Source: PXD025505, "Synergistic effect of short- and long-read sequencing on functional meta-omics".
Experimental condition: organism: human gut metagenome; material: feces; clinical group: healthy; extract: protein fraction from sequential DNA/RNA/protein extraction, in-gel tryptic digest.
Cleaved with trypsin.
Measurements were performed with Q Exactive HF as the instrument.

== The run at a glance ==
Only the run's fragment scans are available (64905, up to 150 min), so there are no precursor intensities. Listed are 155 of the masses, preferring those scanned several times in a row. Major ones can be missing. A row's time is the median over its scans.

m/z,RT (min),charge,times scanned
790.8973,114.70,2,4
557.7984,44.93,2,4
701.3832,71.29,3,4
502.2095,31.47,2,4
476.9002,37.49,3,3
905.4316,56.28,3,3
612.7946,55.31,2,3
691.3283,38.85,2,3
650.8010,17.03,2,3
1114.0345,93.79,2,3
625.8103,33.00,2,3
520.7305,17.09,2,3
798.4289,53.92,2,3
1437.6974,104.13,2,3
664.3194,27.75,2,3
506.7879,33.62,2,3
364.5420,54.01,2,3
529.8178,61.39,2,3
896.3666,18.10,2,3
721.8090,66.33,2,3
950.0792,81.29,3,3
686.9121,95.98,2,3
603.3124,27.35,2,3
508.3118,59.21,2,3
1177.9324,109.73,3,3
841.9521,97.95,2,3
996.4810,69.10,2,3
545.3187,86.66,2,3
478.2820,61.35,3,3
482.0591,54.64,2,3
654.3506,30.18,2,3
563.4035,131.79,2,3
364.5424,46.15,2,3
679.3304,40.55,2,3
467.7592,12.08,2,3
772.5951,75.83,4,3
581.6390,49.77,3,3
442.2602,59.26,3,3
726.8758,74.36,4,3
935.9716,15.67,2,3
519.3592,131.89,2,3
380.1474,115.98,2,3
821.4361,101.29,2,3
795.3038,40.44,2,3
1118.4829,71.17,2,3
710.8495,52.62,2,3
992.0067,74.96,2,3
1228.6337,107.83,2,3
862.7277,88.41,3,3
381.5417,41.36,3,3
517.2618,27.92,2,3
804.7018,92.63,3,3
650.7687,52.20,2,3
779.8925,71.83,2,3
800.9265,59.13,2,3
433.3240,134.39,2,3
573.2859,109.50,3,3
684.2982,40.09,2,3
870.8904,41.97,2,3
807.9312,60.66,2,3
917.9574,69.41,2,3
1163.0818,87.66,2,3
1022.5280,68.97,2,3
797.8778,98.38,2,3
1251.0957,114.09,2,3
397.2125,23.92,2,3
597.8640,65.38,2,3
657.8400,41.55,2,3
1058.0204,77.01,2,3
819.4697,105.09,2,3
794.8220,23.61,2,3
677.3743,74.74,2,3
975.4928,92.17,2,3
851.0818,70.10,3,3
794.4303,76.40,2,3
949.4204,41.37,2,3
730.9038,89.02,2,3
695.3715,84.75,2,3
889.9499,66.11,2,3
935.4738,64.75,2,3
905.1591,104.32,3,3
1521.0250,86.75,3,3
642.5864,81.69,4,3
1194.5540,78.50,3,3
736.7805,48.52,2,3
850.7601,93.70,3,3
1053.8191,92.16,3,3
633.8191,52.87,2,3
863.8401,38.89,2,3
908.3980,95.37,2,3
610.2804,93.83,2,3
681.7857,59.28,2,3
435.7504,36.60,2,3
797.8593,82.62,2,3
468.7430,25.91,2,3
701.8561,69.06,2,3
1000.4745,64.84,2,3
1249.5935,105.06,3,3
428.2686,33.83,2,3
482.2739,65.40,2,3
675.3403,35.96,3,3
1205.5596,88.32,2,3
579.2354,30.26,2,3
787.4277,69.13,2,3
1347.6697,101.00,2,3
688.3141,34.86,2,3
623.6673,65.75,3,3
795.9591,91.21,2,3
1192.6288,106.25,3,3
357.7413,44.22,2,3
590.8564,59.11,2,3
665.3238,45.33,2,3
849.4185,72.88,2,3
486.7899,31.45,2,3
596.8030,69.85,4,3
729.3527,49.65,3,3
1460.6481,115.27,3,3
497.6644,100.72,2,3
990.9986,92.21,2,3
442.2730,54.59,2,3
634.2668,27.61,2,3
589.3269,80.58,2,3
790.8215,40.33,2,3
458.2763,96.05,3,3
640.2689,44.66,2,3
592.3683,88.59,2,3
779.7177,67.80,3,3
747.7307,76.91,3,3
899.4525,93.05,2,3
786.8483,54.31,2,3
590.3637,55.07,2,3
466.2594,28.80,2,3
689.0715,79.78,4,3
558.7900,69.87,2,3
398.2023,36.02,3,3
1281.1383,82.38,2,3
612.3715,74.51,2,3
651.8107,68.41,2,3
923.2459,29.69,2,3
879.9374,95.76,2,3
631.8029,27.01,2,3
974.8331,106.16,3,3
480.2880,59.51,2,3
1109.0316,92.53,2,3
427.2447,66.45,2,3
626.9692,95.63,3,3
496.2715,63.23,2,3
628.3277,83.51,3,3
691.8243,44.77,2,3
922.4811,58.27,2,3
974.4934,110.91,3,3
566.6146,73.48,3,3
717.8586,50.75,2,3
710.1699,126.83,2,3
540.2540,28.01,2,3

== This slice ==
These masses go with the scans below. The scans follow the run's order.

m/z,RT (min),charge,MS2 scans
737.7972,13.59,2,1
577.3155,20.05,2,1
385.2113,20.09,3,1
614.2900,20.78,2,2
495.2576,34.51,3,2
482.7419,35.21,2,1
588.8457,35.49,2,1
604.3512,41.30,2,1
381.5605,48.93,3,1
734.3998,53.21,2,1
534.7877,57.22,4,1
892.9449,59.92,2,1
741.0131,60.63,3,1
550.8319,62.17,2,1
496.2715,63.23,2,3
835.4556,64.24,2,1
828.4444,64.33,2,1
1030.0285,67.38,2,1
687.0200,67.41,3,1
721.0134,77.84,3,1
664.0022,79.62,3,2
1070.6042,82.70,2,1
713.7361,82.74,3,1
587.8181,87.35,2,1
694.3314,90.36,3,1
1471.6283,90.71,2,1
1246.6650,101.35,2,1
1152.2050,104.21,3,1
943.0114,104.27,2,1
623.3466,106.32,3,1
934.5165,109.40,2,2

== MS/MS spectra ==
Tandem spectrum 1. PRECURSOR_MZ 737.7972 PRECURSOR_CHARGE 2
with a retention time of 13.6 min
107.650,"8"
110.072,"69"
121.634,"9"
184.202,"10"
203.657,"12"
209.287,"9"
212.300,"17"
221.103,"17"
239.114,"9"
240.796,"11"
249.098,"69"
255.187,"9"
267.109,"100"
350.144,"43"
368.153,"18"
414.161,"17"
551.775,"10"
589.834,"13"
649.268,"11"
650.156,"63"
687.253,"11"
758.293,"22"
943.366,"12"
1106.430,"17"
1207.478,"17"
Ion assignments: no assignments
Putative peptide: not identified

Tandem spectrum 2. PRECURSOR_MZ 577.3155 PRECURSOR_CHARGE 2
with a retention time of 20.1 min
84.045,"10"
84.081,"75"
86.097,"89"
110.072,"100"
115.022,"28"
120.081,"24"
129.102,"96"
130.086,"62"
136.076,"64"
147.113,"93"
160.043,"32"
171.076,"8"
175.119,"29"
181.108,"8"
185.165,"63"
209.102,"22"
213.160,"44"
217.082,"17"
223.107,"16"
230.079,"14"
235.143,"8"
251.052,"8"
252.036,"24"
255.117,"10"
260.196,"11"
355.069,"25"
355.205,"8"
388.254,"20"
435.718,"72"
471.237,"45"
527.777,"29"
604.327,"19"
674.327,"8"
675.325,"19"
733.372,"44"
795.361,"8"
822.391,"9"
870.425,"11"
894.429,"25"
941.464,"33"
Ion assignments: 147.113: y1; 260.196: y2; 388.254: y4; 604.327: y6; 733.372: y7; 870.425: y8; 435.718: y8++; 941.464: y9; 471.237: y9++; 527.777: y10++; 213.160: b2; 894.429: b9; 129.102: y1-H2O; 130.086: y1-NH3; 185.165: a2; 181.108: int(AH-CO); 209.102: int(AH); 217.082: int(TD); 84.045: imm(E-H2O); 84.081: imm(K-NH3); 86.097: imm(L/I); 110.072: imm(H)
Putative peptide: VLAHETDGALK - 99%

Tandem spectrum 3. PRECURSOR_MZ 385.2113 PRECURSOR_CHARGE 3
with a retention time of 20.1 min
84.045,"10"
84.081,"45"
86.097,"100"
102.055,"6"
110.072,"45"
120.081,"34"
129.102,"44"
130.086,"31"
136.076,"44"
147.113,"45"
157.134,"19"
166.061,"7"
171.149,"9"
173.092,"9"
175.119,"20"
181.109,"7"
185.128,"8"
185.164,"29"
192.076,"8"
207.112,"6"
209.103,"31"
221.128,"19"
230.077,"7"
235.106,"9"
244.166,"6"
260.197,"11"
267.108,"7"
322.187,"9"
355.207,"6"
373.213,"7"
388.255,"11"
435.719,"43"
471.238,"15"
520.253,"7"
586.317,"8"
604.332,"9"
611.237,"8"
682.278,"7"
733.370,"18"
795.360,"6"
The same neutral mass as scan 2, at another charge and at about the same time. The peaks in common include scan 2's y1, y2, y4, y6, y7, y8++ and y9++.
Ion assignments: 147.113: y1; 260.197: y2; 388.255: y4; 604.332: y6; 733.370: y7; 435.719: y8++; 471.238: y9++; 129.102: y1-H2O; 130.086: y1-NH3; 586.317: y6-H2O; 185.164: a2; 157.134: int(LA-CO); 181.109: int(AH-CO); 185.128: int(LA); 209.103: int(AH); 267.108: int(HE); 322.187: int(LAH); 84.045: imm(E-H2O); 84.081: imm(K-NH3); 86.097: imm(L/I); 102.055: imm(E); 110.072: imm(H)
Putative peptide: VLAHETDGALK - 99%

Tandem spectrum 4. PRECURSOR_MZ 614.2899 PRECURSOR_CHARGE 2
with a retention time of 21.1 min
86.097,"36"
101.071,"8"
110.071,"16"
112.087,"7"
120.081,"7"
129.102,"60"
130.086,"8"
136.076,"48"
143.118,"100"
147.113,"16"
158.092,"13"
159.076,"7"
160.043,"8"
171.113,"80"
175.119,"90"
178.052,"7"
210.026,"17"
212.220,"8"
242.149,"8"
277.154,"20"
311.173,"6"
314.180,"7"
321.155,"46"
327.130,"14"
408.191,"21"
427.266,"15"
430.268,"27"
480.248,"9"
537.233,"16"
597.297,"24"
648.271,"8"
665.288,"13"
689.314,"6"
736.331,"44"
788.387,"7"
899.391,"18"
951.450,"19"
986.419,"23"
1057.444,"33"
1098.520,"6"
Ion assignments: 147.113: y1; 408.191: y3; 537.233: y4; 665.288: y5; 736.331: y6; 899.391: y7; 986.419: y8; 1057.444: y9; 171.113: b2; 242.149: b3; 129.102: y1-H2O; 130.086: y1-NH3; 648.271: y5-NH3; 311.173: b4-H2O; 143.118: a2; 159.076: int(AS); 101.071: imm(Q); 136.076: imm(Y)
Putative peptide: AVASYAQEC[+57.0215]TK - 99%

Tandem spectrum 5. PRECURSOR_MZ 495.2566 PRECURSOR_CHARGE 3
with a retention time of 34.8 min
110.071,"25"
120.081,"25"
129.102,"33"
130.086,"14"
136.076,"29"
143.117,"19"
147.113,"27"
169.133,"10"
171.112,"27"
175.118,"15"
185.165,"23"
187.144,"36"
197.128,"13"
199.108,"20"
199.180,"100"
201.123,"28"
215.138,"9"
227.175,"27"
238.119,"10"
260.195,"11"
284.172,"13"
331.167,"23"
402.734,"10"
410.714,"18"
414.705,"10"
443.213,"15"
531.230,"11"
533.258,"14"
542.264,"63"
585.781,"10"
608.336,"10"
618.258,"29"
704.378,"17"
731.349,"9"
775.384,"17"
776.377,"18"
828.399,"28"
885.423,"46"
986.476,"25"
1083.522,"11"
Ion assignments: 147.113: y1; 284.172: y2; 531.230: y4; 731.349: y6; 828.399: y7; 414.705: y7++; 885.423: y8; 443.213: y8++; 986.476: y9; 1083.522: y10; 542.264: y10++; 585.781: y11++; 227.175: b2; 129.102: y1-H2O; 130.086: y1-NH3; 533.258: y10-H2O++; 199.180: a2; 171.112: int(PT-CO); 199.108: int(PT); 201.123: int(LS); 110.071: imm(H)
Putative peptide: LLSSPTGPLSSC[+57.0215]HK - 99%

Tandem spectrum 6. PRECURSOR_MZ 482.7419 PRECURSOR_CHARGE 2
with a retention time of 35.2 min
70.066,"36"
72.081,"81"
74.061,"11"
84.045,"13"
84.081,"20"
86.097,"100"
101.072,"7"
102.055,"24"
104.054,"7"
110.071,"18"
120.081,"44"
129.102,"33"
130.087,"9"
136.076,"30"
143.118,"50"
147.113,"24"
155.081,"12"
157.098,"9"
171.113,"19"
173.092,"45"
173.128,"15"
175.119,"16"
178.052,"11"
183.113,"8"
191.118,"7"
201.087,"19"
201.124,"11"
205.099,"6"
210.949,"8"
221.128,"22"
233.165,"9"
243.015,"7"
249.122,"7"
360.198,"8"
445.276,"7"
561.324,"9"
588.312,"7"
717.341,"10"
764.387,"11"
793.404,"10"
Ion assignments: 147.113: y1; 445.276: y4; 764.387: y7; 201.087: b2; 129.102: y1-H2O; 130.087: y1-NH3; 173.092: a2; 84.045: imm(E-H2O); 84.081: imm(K-NH3); 86.097: imm(L/I); 102.055: imm(E); 120.081: imm(F)
Putative peptide: AEDGFANLK - 90%

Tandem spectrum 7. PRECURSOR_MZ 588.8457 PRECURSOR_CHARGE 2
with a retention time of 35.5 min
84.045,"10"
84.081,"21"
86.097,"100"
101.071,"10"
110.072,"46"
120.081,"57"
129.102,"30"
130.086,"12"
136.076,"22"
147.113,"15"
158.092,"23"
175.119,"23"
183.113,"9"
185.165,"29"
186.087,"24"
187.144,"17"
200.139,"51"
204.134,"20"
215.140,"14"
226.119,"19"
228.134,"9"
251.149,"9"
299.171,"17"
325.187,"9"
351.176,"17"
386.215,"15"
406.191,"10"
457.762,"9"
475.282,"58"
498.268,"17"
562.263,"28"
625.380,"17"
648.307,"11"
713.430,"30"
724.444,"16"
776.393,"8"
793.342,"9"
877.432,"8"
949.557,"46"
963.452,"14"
Ion assignments: 175.119: y1; 625.380: y5; 724.444: y6; 949.557: y8; 475.282: y8++; 228.134: b2; 325.187: b3; 158.092: y1-NH3; 200.139: a2; 187.144: int(TI-CO); 215.140: int(TI); 226.119: int(PQ); 84.045: imm(Q-NH3); 86.097: imm(L/I); 101.071: imm(Q); 110.072: imm(H)
Putative peptide: NLPQVHTIVR - 99%

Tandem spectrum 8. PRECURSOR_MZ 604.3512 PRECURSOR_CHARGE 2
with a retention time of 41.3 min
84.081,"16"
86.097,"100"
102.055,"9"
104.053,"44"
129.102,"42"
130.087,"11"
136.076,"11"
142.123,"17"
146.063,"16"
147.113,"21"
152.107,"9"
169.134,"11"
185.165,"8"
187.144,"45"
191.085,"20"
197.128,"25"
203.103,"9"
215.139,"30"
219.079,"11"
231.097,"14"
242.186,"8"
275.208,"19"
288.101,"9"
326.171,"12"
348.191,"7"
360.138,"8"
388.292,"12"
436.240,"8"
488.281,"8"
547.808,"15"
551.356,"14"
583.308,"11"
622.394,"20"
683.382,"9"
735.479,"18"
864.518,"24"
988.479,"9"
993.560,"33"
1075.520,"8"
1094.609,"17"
Ion assignments: no assignments
Putative peptide: no confident match

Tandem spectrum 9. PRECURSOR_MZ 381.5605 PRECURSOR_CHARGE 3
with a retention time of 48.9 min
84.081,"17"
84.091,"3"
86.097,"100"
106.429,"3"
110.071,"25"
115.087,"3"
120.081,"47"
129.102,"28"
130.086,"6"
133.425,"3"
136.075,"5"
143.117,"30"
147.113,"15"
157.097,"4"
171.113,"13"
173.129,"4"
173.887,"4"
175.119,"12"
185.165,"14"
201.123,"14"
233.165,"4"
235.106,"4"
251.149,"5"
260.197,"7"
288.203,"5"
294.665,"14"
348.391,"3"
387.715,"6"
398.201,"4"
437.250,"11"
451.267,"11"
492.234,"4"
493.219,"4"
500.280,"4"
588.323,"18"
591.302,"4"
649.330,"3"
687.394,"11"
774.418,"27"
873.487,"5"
Ion assignments: 175.119: y1; 451.267: y3; 588.323: y4; 294.665: y4++; 687.394: y5; 774.418: y6; 387.715: y6++; 873.487: y7; 437.250: y7++; 157.097: b2; 129.102: a2; 143.117: int(GL-CO); 171.113: int(GL); 251.149: int(HL); 86.097: imm(L/I); 110.071: imm(H); 136.075: imm(Y)
Putative peptide: VGLVSVHLYR - 98%

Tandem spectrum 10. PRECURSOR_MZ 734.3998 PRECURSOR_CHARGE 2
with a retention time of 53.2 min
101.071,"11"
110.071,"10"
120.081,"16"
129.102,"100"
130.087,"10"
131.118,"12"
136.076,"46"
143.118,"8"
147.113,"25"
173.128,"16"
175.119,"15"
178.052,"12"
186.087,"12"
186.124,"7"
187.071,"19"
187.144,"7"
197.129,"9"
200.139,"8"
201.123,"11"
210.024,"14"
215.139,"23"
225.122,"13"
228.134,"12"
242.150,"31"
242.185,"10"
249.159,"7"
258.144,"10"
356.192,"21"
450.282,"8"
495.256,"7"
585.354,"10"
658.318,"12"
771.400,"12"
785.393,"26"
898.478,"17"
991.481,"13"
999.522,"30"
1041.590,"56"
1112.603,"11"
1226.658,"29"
Ion assignments: 175.119: y1; 450.282: y3; 785.393: y6; 898.478: y7; 999.522: y8; 1112.603: y9; 1226.658: y10; 242.150: b2; 356.192: b3; 225.122: b2-NH3; 101.071: imm(Q); 120.081: imm(F); 136.076: imm(Y)
Putative peptide: IQNLTIGYDFKR - 99%

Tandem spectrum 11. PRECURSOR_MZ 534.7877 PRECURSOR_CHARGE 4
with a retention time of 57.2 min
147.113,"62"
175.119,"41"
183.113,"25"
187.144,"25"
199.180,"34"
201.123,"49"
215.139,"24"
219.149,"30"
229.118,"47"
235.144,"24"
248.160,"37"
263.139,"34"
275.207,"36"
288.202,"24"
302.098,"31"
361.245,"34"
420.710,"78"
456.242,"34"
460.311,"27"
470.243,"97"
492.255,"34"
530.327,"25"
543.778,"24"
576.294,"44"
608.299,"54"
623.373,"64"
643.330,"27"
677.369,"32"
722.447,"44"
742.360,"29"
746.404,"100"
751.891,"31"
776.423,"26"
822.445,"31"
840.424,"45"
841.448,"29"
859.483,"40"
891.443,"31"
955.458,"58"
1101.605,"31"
Ion assignments: 147.113: y1; 248.160: y2; 361.245: y3; 460.311: y4; 623.373: y5; 722.447: y6; 492.255: b5; 840.424: b8; 420.710: b8++; 470.243: b9++; 543.778: b10++; 608.299: b11++
Putative peptide: PGTVHPHNVFEAQVYVLTK - 99%

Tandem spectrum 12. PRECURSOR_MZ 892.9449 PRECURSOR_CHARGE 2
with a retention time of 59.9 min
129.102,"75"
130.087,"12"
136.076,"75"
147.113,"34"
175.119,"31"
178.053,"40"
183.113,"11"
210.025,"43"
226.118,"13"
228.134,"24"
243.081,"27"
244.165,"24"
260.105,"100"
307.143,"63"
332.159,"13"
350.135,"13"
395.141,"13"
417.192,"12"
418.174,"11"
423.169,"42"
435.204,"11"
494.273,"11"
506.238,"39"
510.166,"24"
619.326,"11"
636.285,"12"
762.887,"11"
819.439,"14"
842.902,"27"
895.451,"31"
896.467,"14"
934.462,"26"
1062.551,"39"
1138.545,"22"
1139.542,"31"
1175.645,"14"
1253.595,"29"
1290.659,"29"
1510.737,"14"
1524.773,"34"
Ion assignments: 147.113: y1; 307.143: y2; 435.204: y3; 506.238: y4; 619.326: y5; 819.439: y7; 934.462: y8; 1062.551: y9; 1175.645: y10; 1290.659: y11; 1524.773: y13; 762.887: y13++; 842.902: y14++; 260.105: b2; 423.169: b3; 129.102: y1-H2O; 130.087: y1-NH3; 418.174: y3-NH3; 417.192: b7-NH3++; 350.135: int(YAD); 395.141: int(C[+57.0215]YA); 510.166: int(C[+57.0215]YAD); 136.076: imm(Y)
Putative peptide: VC[+57.0215]YADIKDSLLAQC[+57.0215]K selected as M+1 - 99%

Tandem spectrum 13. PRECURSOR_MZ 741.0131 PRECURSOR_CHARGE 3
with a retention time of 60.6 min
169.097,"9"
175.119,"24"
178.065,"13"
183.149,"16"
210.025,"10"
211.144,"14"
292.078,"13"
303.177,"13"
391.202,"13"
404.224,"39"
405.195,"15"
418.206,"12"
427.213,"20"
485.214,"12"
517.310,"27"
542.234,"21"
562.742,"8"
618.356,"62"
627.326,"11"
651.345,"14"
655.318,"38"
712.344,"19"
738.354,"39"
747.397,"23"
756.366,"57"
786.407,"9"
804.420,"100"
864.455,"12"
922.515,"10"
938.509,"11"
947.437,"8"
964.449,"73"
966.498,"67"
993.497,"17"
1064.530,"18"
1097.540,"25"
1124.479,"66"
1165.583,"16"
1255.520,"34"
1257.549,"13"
Ion assignments: 175.119: y1; 303.177: y2; 404.224: y3; 517.310: y4; 618.356: y5; 747.397: y6; 804.420: y7; 964.449: y8; 1124.479: y9; 562.742: y9++; 1255.520: y10; 485.214: b4; 542.234: b5; 655.318: b6; 756.366: b7; 427.213: b8++; 966.498: b9; 1097.540: b10; 786.407: y7-H2O; 738.354: b7-H2O; 418.206: b8-H2O++; 627.326: a6; 938.509: a9; 183.149: int(PI-CO); 211.144: int(PI); 292.078: int(MC[+57.0215])
Putative peptide: AFEHGITPIMC[+57.0215]C[+57.0215]GETLTQR - 99%

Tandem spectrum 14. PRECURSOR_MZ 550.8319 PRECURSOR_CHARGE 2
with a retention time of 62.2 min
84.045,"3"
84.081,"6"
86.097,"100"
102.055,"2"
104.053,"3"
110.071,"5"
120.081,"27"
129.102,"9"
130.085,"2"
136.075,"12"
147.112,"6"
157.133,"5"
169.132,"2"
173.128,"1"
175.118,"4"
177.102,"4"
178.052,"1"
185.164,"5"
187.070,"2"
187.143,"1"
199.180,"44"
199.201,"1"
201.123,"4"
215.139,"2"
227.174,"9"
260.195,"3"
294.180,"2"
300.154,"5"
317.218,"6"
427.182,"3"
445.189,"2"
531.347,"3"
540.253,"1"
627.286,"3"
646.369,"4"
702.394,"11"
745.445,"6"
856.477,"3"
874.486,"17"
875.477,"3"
Ion assignments: 147.112: y1; 260.195: y2; 317.218: y3; 531.347: y5; 646.369: y6; 745.445: y7; 874.486: y8; 227.174: b2; 129.102: y1-H2O; 130.085: y1-NH3; 856.477: y8-H2O; 199.180: a2; 187.143: int(TI-CO); 215.139: int(TI); 445.189: int(EVDT); 84.045: imm(E-H2O); 84.081: imm(K-NH3); 86.097: imm(L/I); 102.055: imm(E)
Putative peptide: LIEVDTIGLK - 99%

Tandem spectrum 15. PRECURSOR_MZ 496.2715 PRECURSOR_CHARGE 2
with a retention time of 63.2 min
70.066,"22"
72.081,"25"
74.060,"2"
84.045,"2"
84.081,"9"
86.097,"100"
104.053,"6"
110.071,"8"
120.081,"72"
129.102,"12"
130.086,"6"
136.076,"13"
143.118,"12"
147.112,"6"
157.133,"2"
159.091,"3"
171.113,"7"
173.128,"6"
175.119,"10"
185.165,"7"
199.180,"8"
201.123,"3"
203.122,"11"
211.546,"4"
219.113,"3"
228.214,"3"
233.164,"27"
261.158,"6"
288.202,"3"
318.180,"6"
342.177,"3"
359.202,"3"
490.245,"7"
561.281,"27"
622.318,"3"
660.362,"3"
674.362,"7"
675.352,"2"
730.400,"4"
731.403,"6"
Ion assignments: 175.119: y1; 359.202: y3; 490.245: y4; 561.281: y5; 674.362: y6; 171.113: b2; 318.180: b3; 730.400: b7; 342.177: y3-NH3; 143.118: a2; 233.164: int(LF-CO); 261.158: int(LF); 70.066: imm(P); 86.097: imm(L/I); 104.053: imm(M); 120.081: imm(F)
Putative peptide: GLFIAMPSR - 99%

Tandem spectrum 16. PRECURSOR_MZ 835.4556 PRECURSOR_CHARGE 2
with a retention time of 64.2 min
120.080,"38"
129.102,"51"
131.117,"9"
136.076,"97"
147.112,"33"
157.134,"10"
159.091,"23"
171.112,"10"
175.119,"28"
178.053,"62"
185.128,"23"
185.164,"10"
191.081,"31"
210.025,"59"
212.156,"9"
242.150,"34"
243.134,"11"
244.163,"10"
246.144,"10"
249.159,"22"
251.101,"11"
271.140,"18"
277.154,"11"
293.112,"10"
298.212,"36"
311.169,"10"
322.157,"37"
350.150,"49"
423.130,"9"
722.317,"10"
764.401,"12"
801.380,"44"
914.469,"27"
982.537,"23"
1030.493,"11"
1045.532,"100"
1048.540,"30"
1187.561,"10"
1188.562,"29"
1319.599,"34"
Ion assignments: no assignments
Putative peptide: unidentified

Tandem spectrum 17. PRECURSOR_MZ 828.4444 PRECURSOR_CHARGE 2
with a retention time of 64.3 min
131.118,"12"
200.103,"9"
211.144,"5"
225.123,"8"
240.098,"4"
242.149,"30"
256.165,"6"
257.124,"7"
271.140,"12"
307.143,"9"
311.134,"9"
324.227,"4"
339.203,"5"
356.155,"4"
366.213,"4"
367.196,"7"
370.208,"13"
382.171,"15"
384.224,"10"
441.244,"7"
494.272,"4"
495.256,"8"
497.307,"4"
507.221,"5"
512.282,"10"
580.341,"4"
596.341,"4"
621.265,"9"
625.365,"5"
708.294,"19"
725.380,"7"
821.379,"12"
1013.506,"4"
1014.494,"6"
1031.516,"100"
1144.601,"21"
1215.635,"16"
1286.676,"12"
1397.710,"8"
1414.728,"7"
Ion assignments: 307.143: y2; 507.221: y4; 621.265: y5; 708.294: y6; 821.379: y7; 1031.516: y9; 1144.601: y10; 1215.635: y11; 1286.676: y12; 1414.728: y13; 242.149: b2; 370.208: b3; 441.244: b4; 512.282: b5; 625.365: b6; 1013.506: y9-H2O; 1014.494: y9-NH3; 1397.710: y13-NH3; 225.123: b2-NH3; 494.272: b5-H2O; 495.256: b5-NH3; 200.103: int(QA); 211.144: int(LP); 256.165: int(AAL); 257.124: int(QQ); 271.140: int(QAA); 324.227: int(LPL); 384.224: int(QAAL); 596.341: int(PLLSNA)
Putative peptide: LQQAALPLLSNAEC[+57.0215]K - 99%

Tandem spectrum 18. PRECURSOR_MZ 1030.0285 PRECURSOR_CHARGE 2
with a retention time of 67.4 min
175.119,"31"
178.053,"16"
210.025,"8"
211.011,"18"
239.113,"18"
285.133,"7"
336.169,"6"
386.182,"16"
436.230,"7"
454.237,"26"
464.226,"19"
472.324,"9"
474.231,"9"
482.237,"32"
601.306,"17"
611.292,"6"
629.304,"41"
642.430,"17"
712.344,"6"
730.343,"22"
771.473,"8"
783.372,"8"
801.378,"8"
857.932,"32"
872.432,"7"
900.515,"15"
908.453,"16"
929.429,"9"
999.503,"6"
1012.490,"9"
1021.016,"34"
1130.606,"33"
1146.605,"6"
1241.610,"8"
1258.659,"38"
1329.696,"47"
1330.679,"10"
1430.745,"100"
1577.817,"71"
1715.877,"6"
Ion assignments: 175.119: y1; 472.324: y4; 642.430: y6; 771.473: y7; 900.515: y8; 1130.606: y10; 1258.659: y11; 1329.696: y12; 1430.745: y13; 1577.817: y14; 857.932: y15++; 908.453: y16++; 482.237: b5; 629.304: b6; 730.343: b7; 801.378: b8; 464.226: b5-H2O; 611.292: b6-H2O; 712.344: b7-H2O; 783.372: b8-H2O; 1012.490: b10-H2O; 454.237: a5; 601.306: a6; 1021.016: precursor-H2O++; 239.113: int(TH); 285.133: int(HF); 386.182: int(THF)
Putative peptide: SGVTHFTAQTEEEGLALIR - 99%

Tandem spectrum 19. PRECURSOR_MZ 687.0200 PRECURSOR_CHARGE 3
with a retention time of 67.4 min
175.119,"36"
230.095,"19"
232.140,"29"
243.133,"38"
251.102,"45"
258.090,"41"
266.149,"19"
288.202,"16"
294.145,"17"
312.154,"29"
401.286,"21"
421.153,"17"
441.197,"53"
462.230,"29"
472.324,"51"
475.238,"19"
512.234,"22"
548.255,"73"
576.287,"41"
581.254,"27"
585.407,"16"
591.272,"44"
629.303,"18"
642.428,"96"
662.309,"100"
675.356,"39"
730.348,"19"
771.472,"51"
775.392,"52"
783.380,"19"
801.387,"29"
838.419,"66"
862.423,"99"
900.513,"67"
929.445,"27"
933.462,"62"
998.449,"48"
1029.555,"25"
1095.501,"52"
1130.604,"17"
Same neutral mass as scan 18, at another charge and at about the same time. The peaks in common include that scan's b7, b8, y1, y4, y6, y7, y8 and y10.
Ion assignments: 175.119: y1; 288.202: y2; 401.286: y3; 472.324: y4; 585.407: y5; 642.428: y6; 771.472: y7; 900.513: y8; 1029.555: y9; 1130.604: y10; 629.303: b6; 730.348: b7; 801.387: b8; 929.445: b9; 783.380: b8-H2O
Putative peptide: SGVTHFTAQTEEEGLALIR - 99%
Probably mixed in: DYPC[+57.0215]YVTGWGR/2 at m/z 687.30, with 232.140: y2; 475.238: y4; 576.287: y5; 675.356: y6; 838.419: y7; 998.449: y8; 1095.501: y9

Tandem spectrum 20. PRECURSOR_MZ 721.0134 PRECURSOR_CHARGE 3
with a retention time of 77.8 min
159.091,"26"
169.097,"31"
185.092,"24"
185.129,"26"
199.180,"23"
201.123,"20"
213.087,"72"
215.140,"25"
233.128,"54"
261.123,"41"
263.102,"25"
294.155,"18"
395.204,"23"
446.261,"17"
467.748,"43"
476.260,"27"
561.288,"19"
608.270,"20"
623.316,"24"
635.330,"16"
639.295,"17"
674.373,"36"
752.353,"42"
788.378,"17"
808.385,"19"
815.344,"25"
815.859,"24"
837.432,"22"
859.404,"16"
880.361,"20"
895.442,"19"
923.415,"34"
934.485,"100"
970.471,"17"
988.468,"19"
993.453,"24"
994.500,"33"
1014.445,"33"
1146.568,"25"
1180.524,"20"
Ion assignments: 446.261: y4; 561.288: y5; 674.373: y6; 837.432: y7; 934.485: y8; 467.748: y8++; 1146.568: y10; 294.155: b3; 395.204: b4; 623.316: b6; 752.353: b7; 1014.445: b9; 993.453: y17-H2O++; 476.260: b5-H2O
Putative peptide: GVHTVEEFDPDPYLDALDK selected as M+1 - 99%

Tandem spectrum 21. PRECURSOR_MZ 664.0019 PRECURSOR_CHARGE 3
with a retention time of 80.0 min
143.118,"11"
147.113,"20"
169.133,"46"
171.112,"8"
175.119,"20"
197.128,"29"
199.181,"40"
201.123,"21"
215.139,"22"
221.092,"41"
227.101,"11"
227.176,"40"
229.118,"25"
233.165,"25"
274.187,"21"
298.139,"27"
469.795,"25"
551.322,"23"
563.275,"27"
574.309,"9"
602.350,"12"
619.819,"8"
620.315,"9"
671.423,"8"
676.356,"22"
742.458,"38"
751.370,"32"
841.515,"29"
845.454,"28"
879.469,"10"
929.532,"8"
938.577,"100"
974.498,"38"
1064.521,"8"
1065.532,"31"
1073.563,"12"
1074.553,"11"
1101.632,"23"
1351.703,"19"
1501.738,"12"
Ion assignments: 175.119: y1; 274.187: y2; 574.309: y4; 845.454: y7; 974.498: y8; 1073.563: y9; 1501.738: y13; 751.370: y13++; 221.092: b2; 298.139: int(PEA)
Putative peptide: YGAPVPEAMVESALYHVR selected as M+1 - 90%

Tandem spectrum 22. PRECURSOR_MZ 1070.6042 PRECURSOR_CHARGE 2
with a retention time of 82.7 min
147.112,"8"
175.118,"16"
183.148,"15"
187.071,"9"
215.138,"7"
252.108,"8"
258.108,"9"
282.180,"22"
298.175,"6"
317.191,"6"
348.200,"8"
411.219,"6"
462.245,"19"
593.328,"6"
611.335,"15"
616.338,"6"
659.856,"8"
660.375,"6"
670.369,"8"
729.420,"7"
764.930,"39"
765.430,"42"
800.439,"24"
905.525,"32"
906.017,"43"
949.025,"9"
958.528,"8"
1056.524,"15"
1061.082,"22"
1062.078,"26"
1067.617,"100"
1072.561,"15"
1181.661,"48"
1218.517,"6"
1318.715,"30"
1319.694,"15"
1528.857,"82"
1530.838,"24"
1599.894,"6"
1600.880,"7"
Ion assignments: 175.118: y1; 317.191: y3; 616.338: y6; 729.420: y7; 1067.617: y11; 1181.661: y12; 1318.715: y13; 659.856: y13++; 1528.857: y15; 764.930: y15++; 1599.894: y16; 800.439: y16++; 905.525: y18++; 949.025: y19++; 611.335: b6; 958.528: b9; 1072.561: b10; 593.328: b6-H2O; 215.138: a2; 1061.082: precursor-H2O++; 252.108: int(HN); 282.180: int(PLA); 298.175: int(LSP); 348.200: int(PLH); 462.245: int(PLHN); 765.430: y15++ M+1
Putative peptide: ELSPLAPLHNPAGILGIEAAR selected as M+1 - 99%

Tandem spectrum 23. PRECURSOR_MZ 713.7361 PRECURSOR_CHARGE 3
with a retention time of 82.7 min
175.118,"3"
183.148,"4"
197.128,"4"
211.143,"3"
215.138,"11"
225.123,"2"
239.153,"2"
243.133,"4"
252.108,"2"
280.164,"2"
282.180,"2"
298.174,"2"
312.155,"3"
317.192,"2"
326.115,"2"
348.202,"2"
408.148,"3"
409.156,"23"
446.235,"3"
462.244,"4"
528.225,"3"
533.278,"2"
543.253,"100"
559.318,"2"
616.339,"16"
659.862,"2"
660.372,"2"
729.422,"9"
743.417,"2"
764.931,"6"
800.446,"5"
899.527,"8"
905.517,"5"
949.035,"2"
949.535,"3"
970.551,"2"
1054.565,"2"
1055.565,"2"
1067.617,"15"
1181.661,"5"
Ion assignments: 175.118: y1; 317.192: y3; 446.235: y4; 559.318: y5; 280.164: y5++; 616.339: y6; 729.422: y7; 899.527: y9; 1067.617: y11; 1181.661: y12; 659.862: y13++; 764.931: y15++; 800.446: y16++; 905.517: y18++; 949.035: y19++; 243.133: b2; 225.123: b2-H2O; 312.155: b3-H2O; 1054.565: b10-H2O; 215.138: a2; 183.148: int(PL-CO); 211.143: int(PL); 252.108: int(HN); 282.180: int(PLA); 298.174: int(LSP); 348.202: int(PLH); 462.244: int(PLHN); 949.535: y19++ M+1; 1055.565: b10-H2O M+1
Putative peptide: ELSPLAPLHNPAGILGIEAAR - 99%

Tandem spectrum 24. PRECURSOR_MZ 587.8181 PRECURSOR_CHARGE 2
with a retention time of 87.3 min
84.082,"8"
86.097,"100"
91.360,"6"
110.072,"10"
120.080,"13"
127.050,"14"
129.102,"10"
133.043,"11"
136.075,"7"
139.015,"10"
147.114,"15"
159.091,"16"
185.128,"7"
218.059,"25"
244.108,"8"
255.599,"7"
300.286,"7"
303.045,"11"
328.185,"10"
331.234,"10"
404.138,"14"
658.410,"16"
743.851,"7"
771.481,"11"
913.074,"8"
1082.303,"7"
Ion assignments: 147.114: y1; 331.234: y3; 658.410: y6; 218.059: b2; 404.138: b3; 129.102: y1-H2O; 133.043: a1; 185.128: int(AL); 244.108: int(GW); 328.185: int(DLV); 84.082: imm(K-NH3); 86.097: imm(L/I); 159.091: imm(W)
Putative peptide: C[+57.0215]GWIDLVALK - 99%

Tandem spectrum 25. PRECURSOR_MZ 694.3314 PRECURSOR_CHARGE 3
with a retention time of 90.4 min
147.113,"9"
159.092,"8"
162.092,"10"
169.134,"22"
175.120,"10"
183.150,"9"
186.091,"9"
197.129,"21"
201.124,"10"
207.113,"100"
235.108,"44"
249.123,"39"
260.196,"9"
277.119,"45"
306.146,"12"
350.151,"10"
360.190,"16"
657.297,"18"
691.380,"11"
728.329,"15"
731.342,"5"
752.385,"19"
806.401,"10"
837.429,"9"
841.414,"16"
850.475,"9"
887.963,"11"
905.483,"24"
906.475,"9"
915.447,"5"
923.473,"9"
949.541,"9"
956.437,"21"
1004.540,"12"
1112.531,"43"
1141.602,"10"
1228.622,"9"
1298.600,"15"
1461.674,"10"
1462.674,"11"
Ion assignments: 175.120: y1; 657.297: y5; 728.329: y6; 841.414: y7; 956.437: y8; 1112.531: y10; 1298.600: y11; 1461.674: y12; 731.342: y12++; 277.119: b2; 249.123: a2; 360.190: int(PVY); 159.092: imm(W); 1462.674: y12 M+1
Putative peptide: FEFPVYWGVDLASEHER - 99%

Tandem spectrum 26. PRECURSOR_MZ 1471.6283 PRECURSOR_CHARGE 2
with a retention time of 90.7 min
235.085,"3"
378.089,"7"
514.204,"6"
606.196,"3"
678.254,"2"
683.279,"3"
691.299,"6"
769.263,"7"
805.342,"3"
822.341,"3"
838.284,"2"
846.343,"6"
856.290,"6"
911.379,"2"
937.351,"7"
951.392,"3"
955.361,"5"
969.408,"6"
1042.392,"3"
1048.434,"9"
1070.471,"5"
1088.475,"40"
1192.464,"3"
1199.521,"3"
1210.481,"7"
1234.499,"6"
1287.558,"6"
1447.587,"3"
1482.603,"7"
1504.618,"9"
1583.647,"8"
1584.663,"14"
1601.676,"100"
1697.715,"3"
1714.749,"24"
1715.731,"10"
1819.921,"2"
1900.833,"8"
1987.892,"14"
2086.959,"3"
Ion assignments: 691.299: y6; 805.342: y7; 1088.475: y9; 1287.558: y11; 1447.587: y12; 1504.618: y13; 1601.676: y14; 1714.749: y15; 1900.833: y17; 1987.892: y18; 2086.959: y19; 606.196: b5; 769.263: b6; 856.290: b7; 955.361: b8; 1042.392: b9; 1070.471: y9-H2O; 1199.521: y10-NH3; 1583.647: y14-H2O; 1584.663: y14-NH3; 1697.715: y15-NH3; 838.284: b7-H2O; 937.351: b8-H2O; 1210.481: b11-H2O; 378.089: int(C[+57.0215]GC[+57.0215]); 514.204: int(PGC[+57.0215]AQ)
Putative peptide: DLC[+57.0215]GC[+57.0215]YSVSSVLPGC[+57.0215]AQPWNHGETFT - 99%

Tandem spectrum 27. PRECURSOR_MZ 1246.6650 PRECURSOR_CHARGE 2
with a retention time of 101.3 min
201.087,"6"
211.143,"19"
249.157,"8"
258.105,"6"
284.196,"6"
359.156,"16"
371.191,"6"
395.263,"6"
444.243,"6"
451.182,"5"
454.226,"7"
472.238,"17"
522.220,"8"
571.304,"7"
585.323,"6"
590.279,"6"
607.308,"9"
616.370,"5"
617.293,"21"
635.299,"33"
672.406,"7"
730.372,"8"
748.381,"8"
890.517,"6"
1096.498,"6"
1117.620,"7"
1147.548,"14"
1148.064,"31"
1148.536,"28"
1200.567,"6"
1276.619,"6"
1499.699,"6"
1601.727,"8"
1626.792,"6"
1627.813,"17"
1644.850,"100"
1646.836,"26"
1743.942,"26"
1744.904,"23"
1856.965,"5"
Ion assignments: 672.406: y6; 890.517: y8; 1117.620: y10; 1644.850: y15; 1743.942: y16; 1856.965: y17; 635.299: b6; 748.381: b7; 1627.813: y15-NH3; 617.293: b6-H2O; 730.372: b7-H2O; 249.157: a2; 607.308: a6; 201.087: int(EA); 258.105: int(GEA); 284.196: int(AIV); 359.156: int(TGEA); 371.191: int(GEAI); 451.182: int(YTGE)
Putative peptide: IYTGEAIVPTVDDINFANLANIK selected as M+1 - 90%

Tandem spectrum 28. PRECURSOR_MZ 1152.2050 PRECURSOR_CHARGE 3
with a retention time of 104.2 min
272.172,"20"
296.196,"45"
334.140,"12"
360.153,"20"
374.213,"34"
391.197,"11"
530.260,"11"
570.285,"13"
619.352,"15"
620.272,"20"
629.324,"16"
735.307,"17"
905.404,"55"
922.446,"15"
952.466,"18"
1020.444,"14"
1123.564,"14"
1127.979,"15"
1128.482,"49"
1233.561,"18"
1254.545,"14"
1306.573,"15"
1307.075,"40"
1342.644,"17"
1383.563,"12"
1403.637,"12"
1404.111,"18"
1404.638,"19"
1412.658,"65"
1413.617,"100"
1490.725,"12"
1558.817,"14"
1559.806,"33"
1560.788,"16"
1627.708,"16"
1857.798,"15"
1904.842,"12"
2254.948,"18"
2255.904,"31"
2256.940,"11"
Ion assignments: 374.213: y4; 620.272: y6; 735.307: y7; 905.404: y9; 1020.444: y10; 1254.545: y12; 1383.563: y13; 1627.708: y15; 1857.798: y17; 2254.948: y20; 1127.979: y20++; 1306.573: y23++; 1412.658: y25++; 334.140: b3; 530.260: b5; 629.324: b6; 1403.637: y25-H2O++; 1404.111: y25-NH3++; 296.196: int(PVV); 360.153: int(PDF); 1128.482: y20++ M+1; 1307.075: y23++ M+1
Putative peptide: FGEPVVPDFPIPYHTEIMESFDGIDMDAAGR selected as M+2 - 90%

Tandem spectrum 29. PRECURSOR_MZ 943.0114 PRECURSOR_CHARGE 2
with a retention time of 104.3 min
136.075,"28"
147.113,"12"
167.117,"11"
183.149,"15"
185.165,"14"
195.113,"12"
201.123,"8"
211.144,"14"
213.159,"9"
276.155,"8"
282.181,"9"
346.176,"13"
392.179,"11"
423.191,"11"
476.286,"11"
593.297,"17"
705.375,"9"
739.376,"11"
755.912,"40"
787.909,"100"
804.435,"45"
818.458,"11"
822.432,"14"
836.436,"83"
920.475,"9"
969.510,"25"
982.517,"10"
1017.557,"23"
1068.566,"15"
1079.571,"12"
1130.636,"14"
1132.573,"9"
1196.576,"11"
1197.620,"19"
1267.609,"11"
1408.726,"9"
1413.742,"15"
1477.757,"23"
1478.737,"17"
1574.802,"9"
Ion assignments: 147.113: y1; 276.155: y2; 423.191: y3; 593.297: y5; 920.475: y8; 1477.757: y13; 739.376: y13++; 1574.802: y14; 787.909: y14++; 836.436: y15++; 213.159: b2; 755.912: y14-CH4SO++; 804.435: y15-CH4SO++; 185.165: a2; 167.117: int(PP-CO); 183.149: int(PL-CO); 195.113: int(PP); 211.144: int(PL)
Putative peptide: LVPPPLEFAVLDAVM[+15.9949]EK selected as M+1 - 99%

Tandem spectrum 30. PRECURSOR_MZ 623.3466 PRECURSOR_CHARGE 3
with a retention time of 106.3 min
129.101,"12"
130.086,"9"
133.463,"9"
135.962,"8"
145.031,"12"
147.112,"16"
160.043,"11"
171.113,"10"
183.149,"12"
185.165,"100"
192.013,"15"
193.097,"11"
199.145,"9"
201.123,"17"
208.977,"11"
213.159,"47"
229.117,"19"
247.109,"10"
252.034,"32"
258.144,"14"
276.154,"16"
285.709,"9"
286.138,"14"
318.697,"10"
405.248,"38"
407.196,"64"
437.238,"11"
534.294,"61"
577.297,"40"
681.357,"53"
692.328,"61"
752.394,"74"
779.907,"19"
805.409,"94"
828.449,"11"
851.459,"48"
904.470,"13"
Ion assignments: 147.112: y1; 276.154: y2; 407.196: y3; 577.297: y5; 692.328: y6; 805.409: y7; 904.470: y8; 779.907: y14++; 828.449: y15++; 213.159: b2; 129.101: y1-H2O; 130.086: y1-NH3; 258.144: y2-H2O; 185.165: a2; 171.113: int(AV); 201.123: int(LD-CO); 229.117: int(LD); 286.138: int(DAV); 405.248: int(PPPL); 437.238: int(PPLE); 681.357: int(PPPLEF)
Putative peptide: LVPPPLEFAVLDAVMEK - 99%

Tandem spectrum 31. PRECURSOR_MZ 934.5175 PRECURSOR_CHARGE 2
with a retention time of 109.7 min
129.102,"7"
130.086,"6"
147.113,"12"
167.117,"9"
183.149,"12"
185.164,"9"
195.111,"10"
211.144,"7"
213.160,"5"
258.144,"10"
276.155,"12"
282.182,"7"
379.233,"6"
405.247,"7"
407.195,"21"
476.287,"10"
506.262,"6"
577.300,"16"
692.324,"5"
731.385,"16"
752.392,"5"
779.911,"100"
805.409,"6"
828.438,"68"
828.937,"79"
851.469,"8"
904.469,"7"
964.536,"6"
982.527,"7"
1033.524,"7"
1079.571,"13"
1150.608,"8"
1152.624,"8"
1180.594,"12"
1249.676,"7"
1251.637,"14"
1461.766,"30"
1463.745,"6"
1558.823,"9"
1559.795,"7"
The same neutral mass as scan 30, at another charge, but 3 min later. Recurring here: that scan's y2, y3, y5, y6, y7, y8, y14++ and y15++.
Ion assignments: 147.113: y1; 276.155: y2; 407.195: y3; 506.262: y4; 577.300: y5; 692.324: y6; 805.409: y7; 904.469: y8; 1251.637: y11; 1461.766: y13; 731.385: y13++; 1558.823: y14; 779.911: y14++; 828.438: y15++; 213.160: b2; 129.102: y1-H2O; 130.086: y1-NH3; 258.144: y2-H2O; 185.164: a2; 167.117: int(PP-CO); 183.149: int(PL-CO); 195.111: int(PP); 211.144: int(PL); 405.247: int(PPPL); 828.937: y15++ M+1
Putative peptide: LVPPPLEFAVLDAVMEK - 99%

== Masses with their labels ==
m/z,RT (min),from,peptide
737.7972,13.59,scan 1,unknown
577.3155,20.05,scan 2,VLAHETDGALK
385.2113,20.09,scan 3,VLAHETDGALK
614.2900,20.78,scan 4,AVASYAQEC[+57.0215]TK
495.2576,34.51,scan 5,LLSSPTGPLSSC[+57.0215]HK
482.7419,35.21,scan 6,AEDGFANLK
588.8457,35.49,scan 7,NLPQVHTIVR
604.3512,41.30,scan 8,unknown
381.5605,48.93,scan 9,VGLVSVHLYR
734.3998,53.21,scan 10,IQNLTIGYDFKR
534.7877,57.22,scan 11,PGTVHPHNVFEAQVYVLTK
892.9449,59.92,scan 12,VC[+57.0215]YADIKDSLLAQC[+57.0215]K selected as M+1
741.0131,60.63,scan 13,AFEHGITPIMC[+57.0215]C[+57.0215]GETLTQR
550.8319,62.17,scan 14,LIEVDTIGLK
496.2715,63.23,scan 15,GLFIAMPSR
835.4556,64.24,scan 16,unknown
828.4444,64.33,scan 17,LQQAALPLLSNAEC[+57.0215]K
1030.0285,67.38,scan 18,SGVTHFTAQTEEEGLALIR
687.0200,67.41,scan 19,SGVTHFTAQTEEEGLALIR
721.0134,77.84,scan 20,GVHTVEEFDPDPYLDALDK selected as M+1
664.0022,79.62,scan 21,YGAPVPEAMVESALYHVR selected as M+1
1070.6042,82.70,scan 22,ELSPLAPLHNPAGILGIEAAR selected as M+1
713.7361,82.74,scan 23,ELSPLAPLHNPAGILGIEAAR
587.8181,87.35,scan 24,C[+57.0215]GWIDLVALK
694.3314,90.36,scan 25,FEFPVYWGVDLASEHER
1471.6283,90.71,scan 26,DLC[+57.0215]GC[+57.0215]YSVSSVLPGC[+57.0215]AQPWNHGETFT
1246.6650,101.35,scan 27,IYTGEAIVPTVDDINFANLANIK selected as M+1
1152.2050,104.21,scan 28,FGEPVVPDFPIPYHTEIMESFDGIDMDAAGR selected as M+2
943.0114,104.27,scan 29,LVPPPLEFAVLDAVM[+15.9949]EK selected as M+1
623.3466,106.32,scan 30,LVPPPLEFAVLDAVMEK
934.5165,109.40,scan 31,LVPPPLEFAVLDAVMEK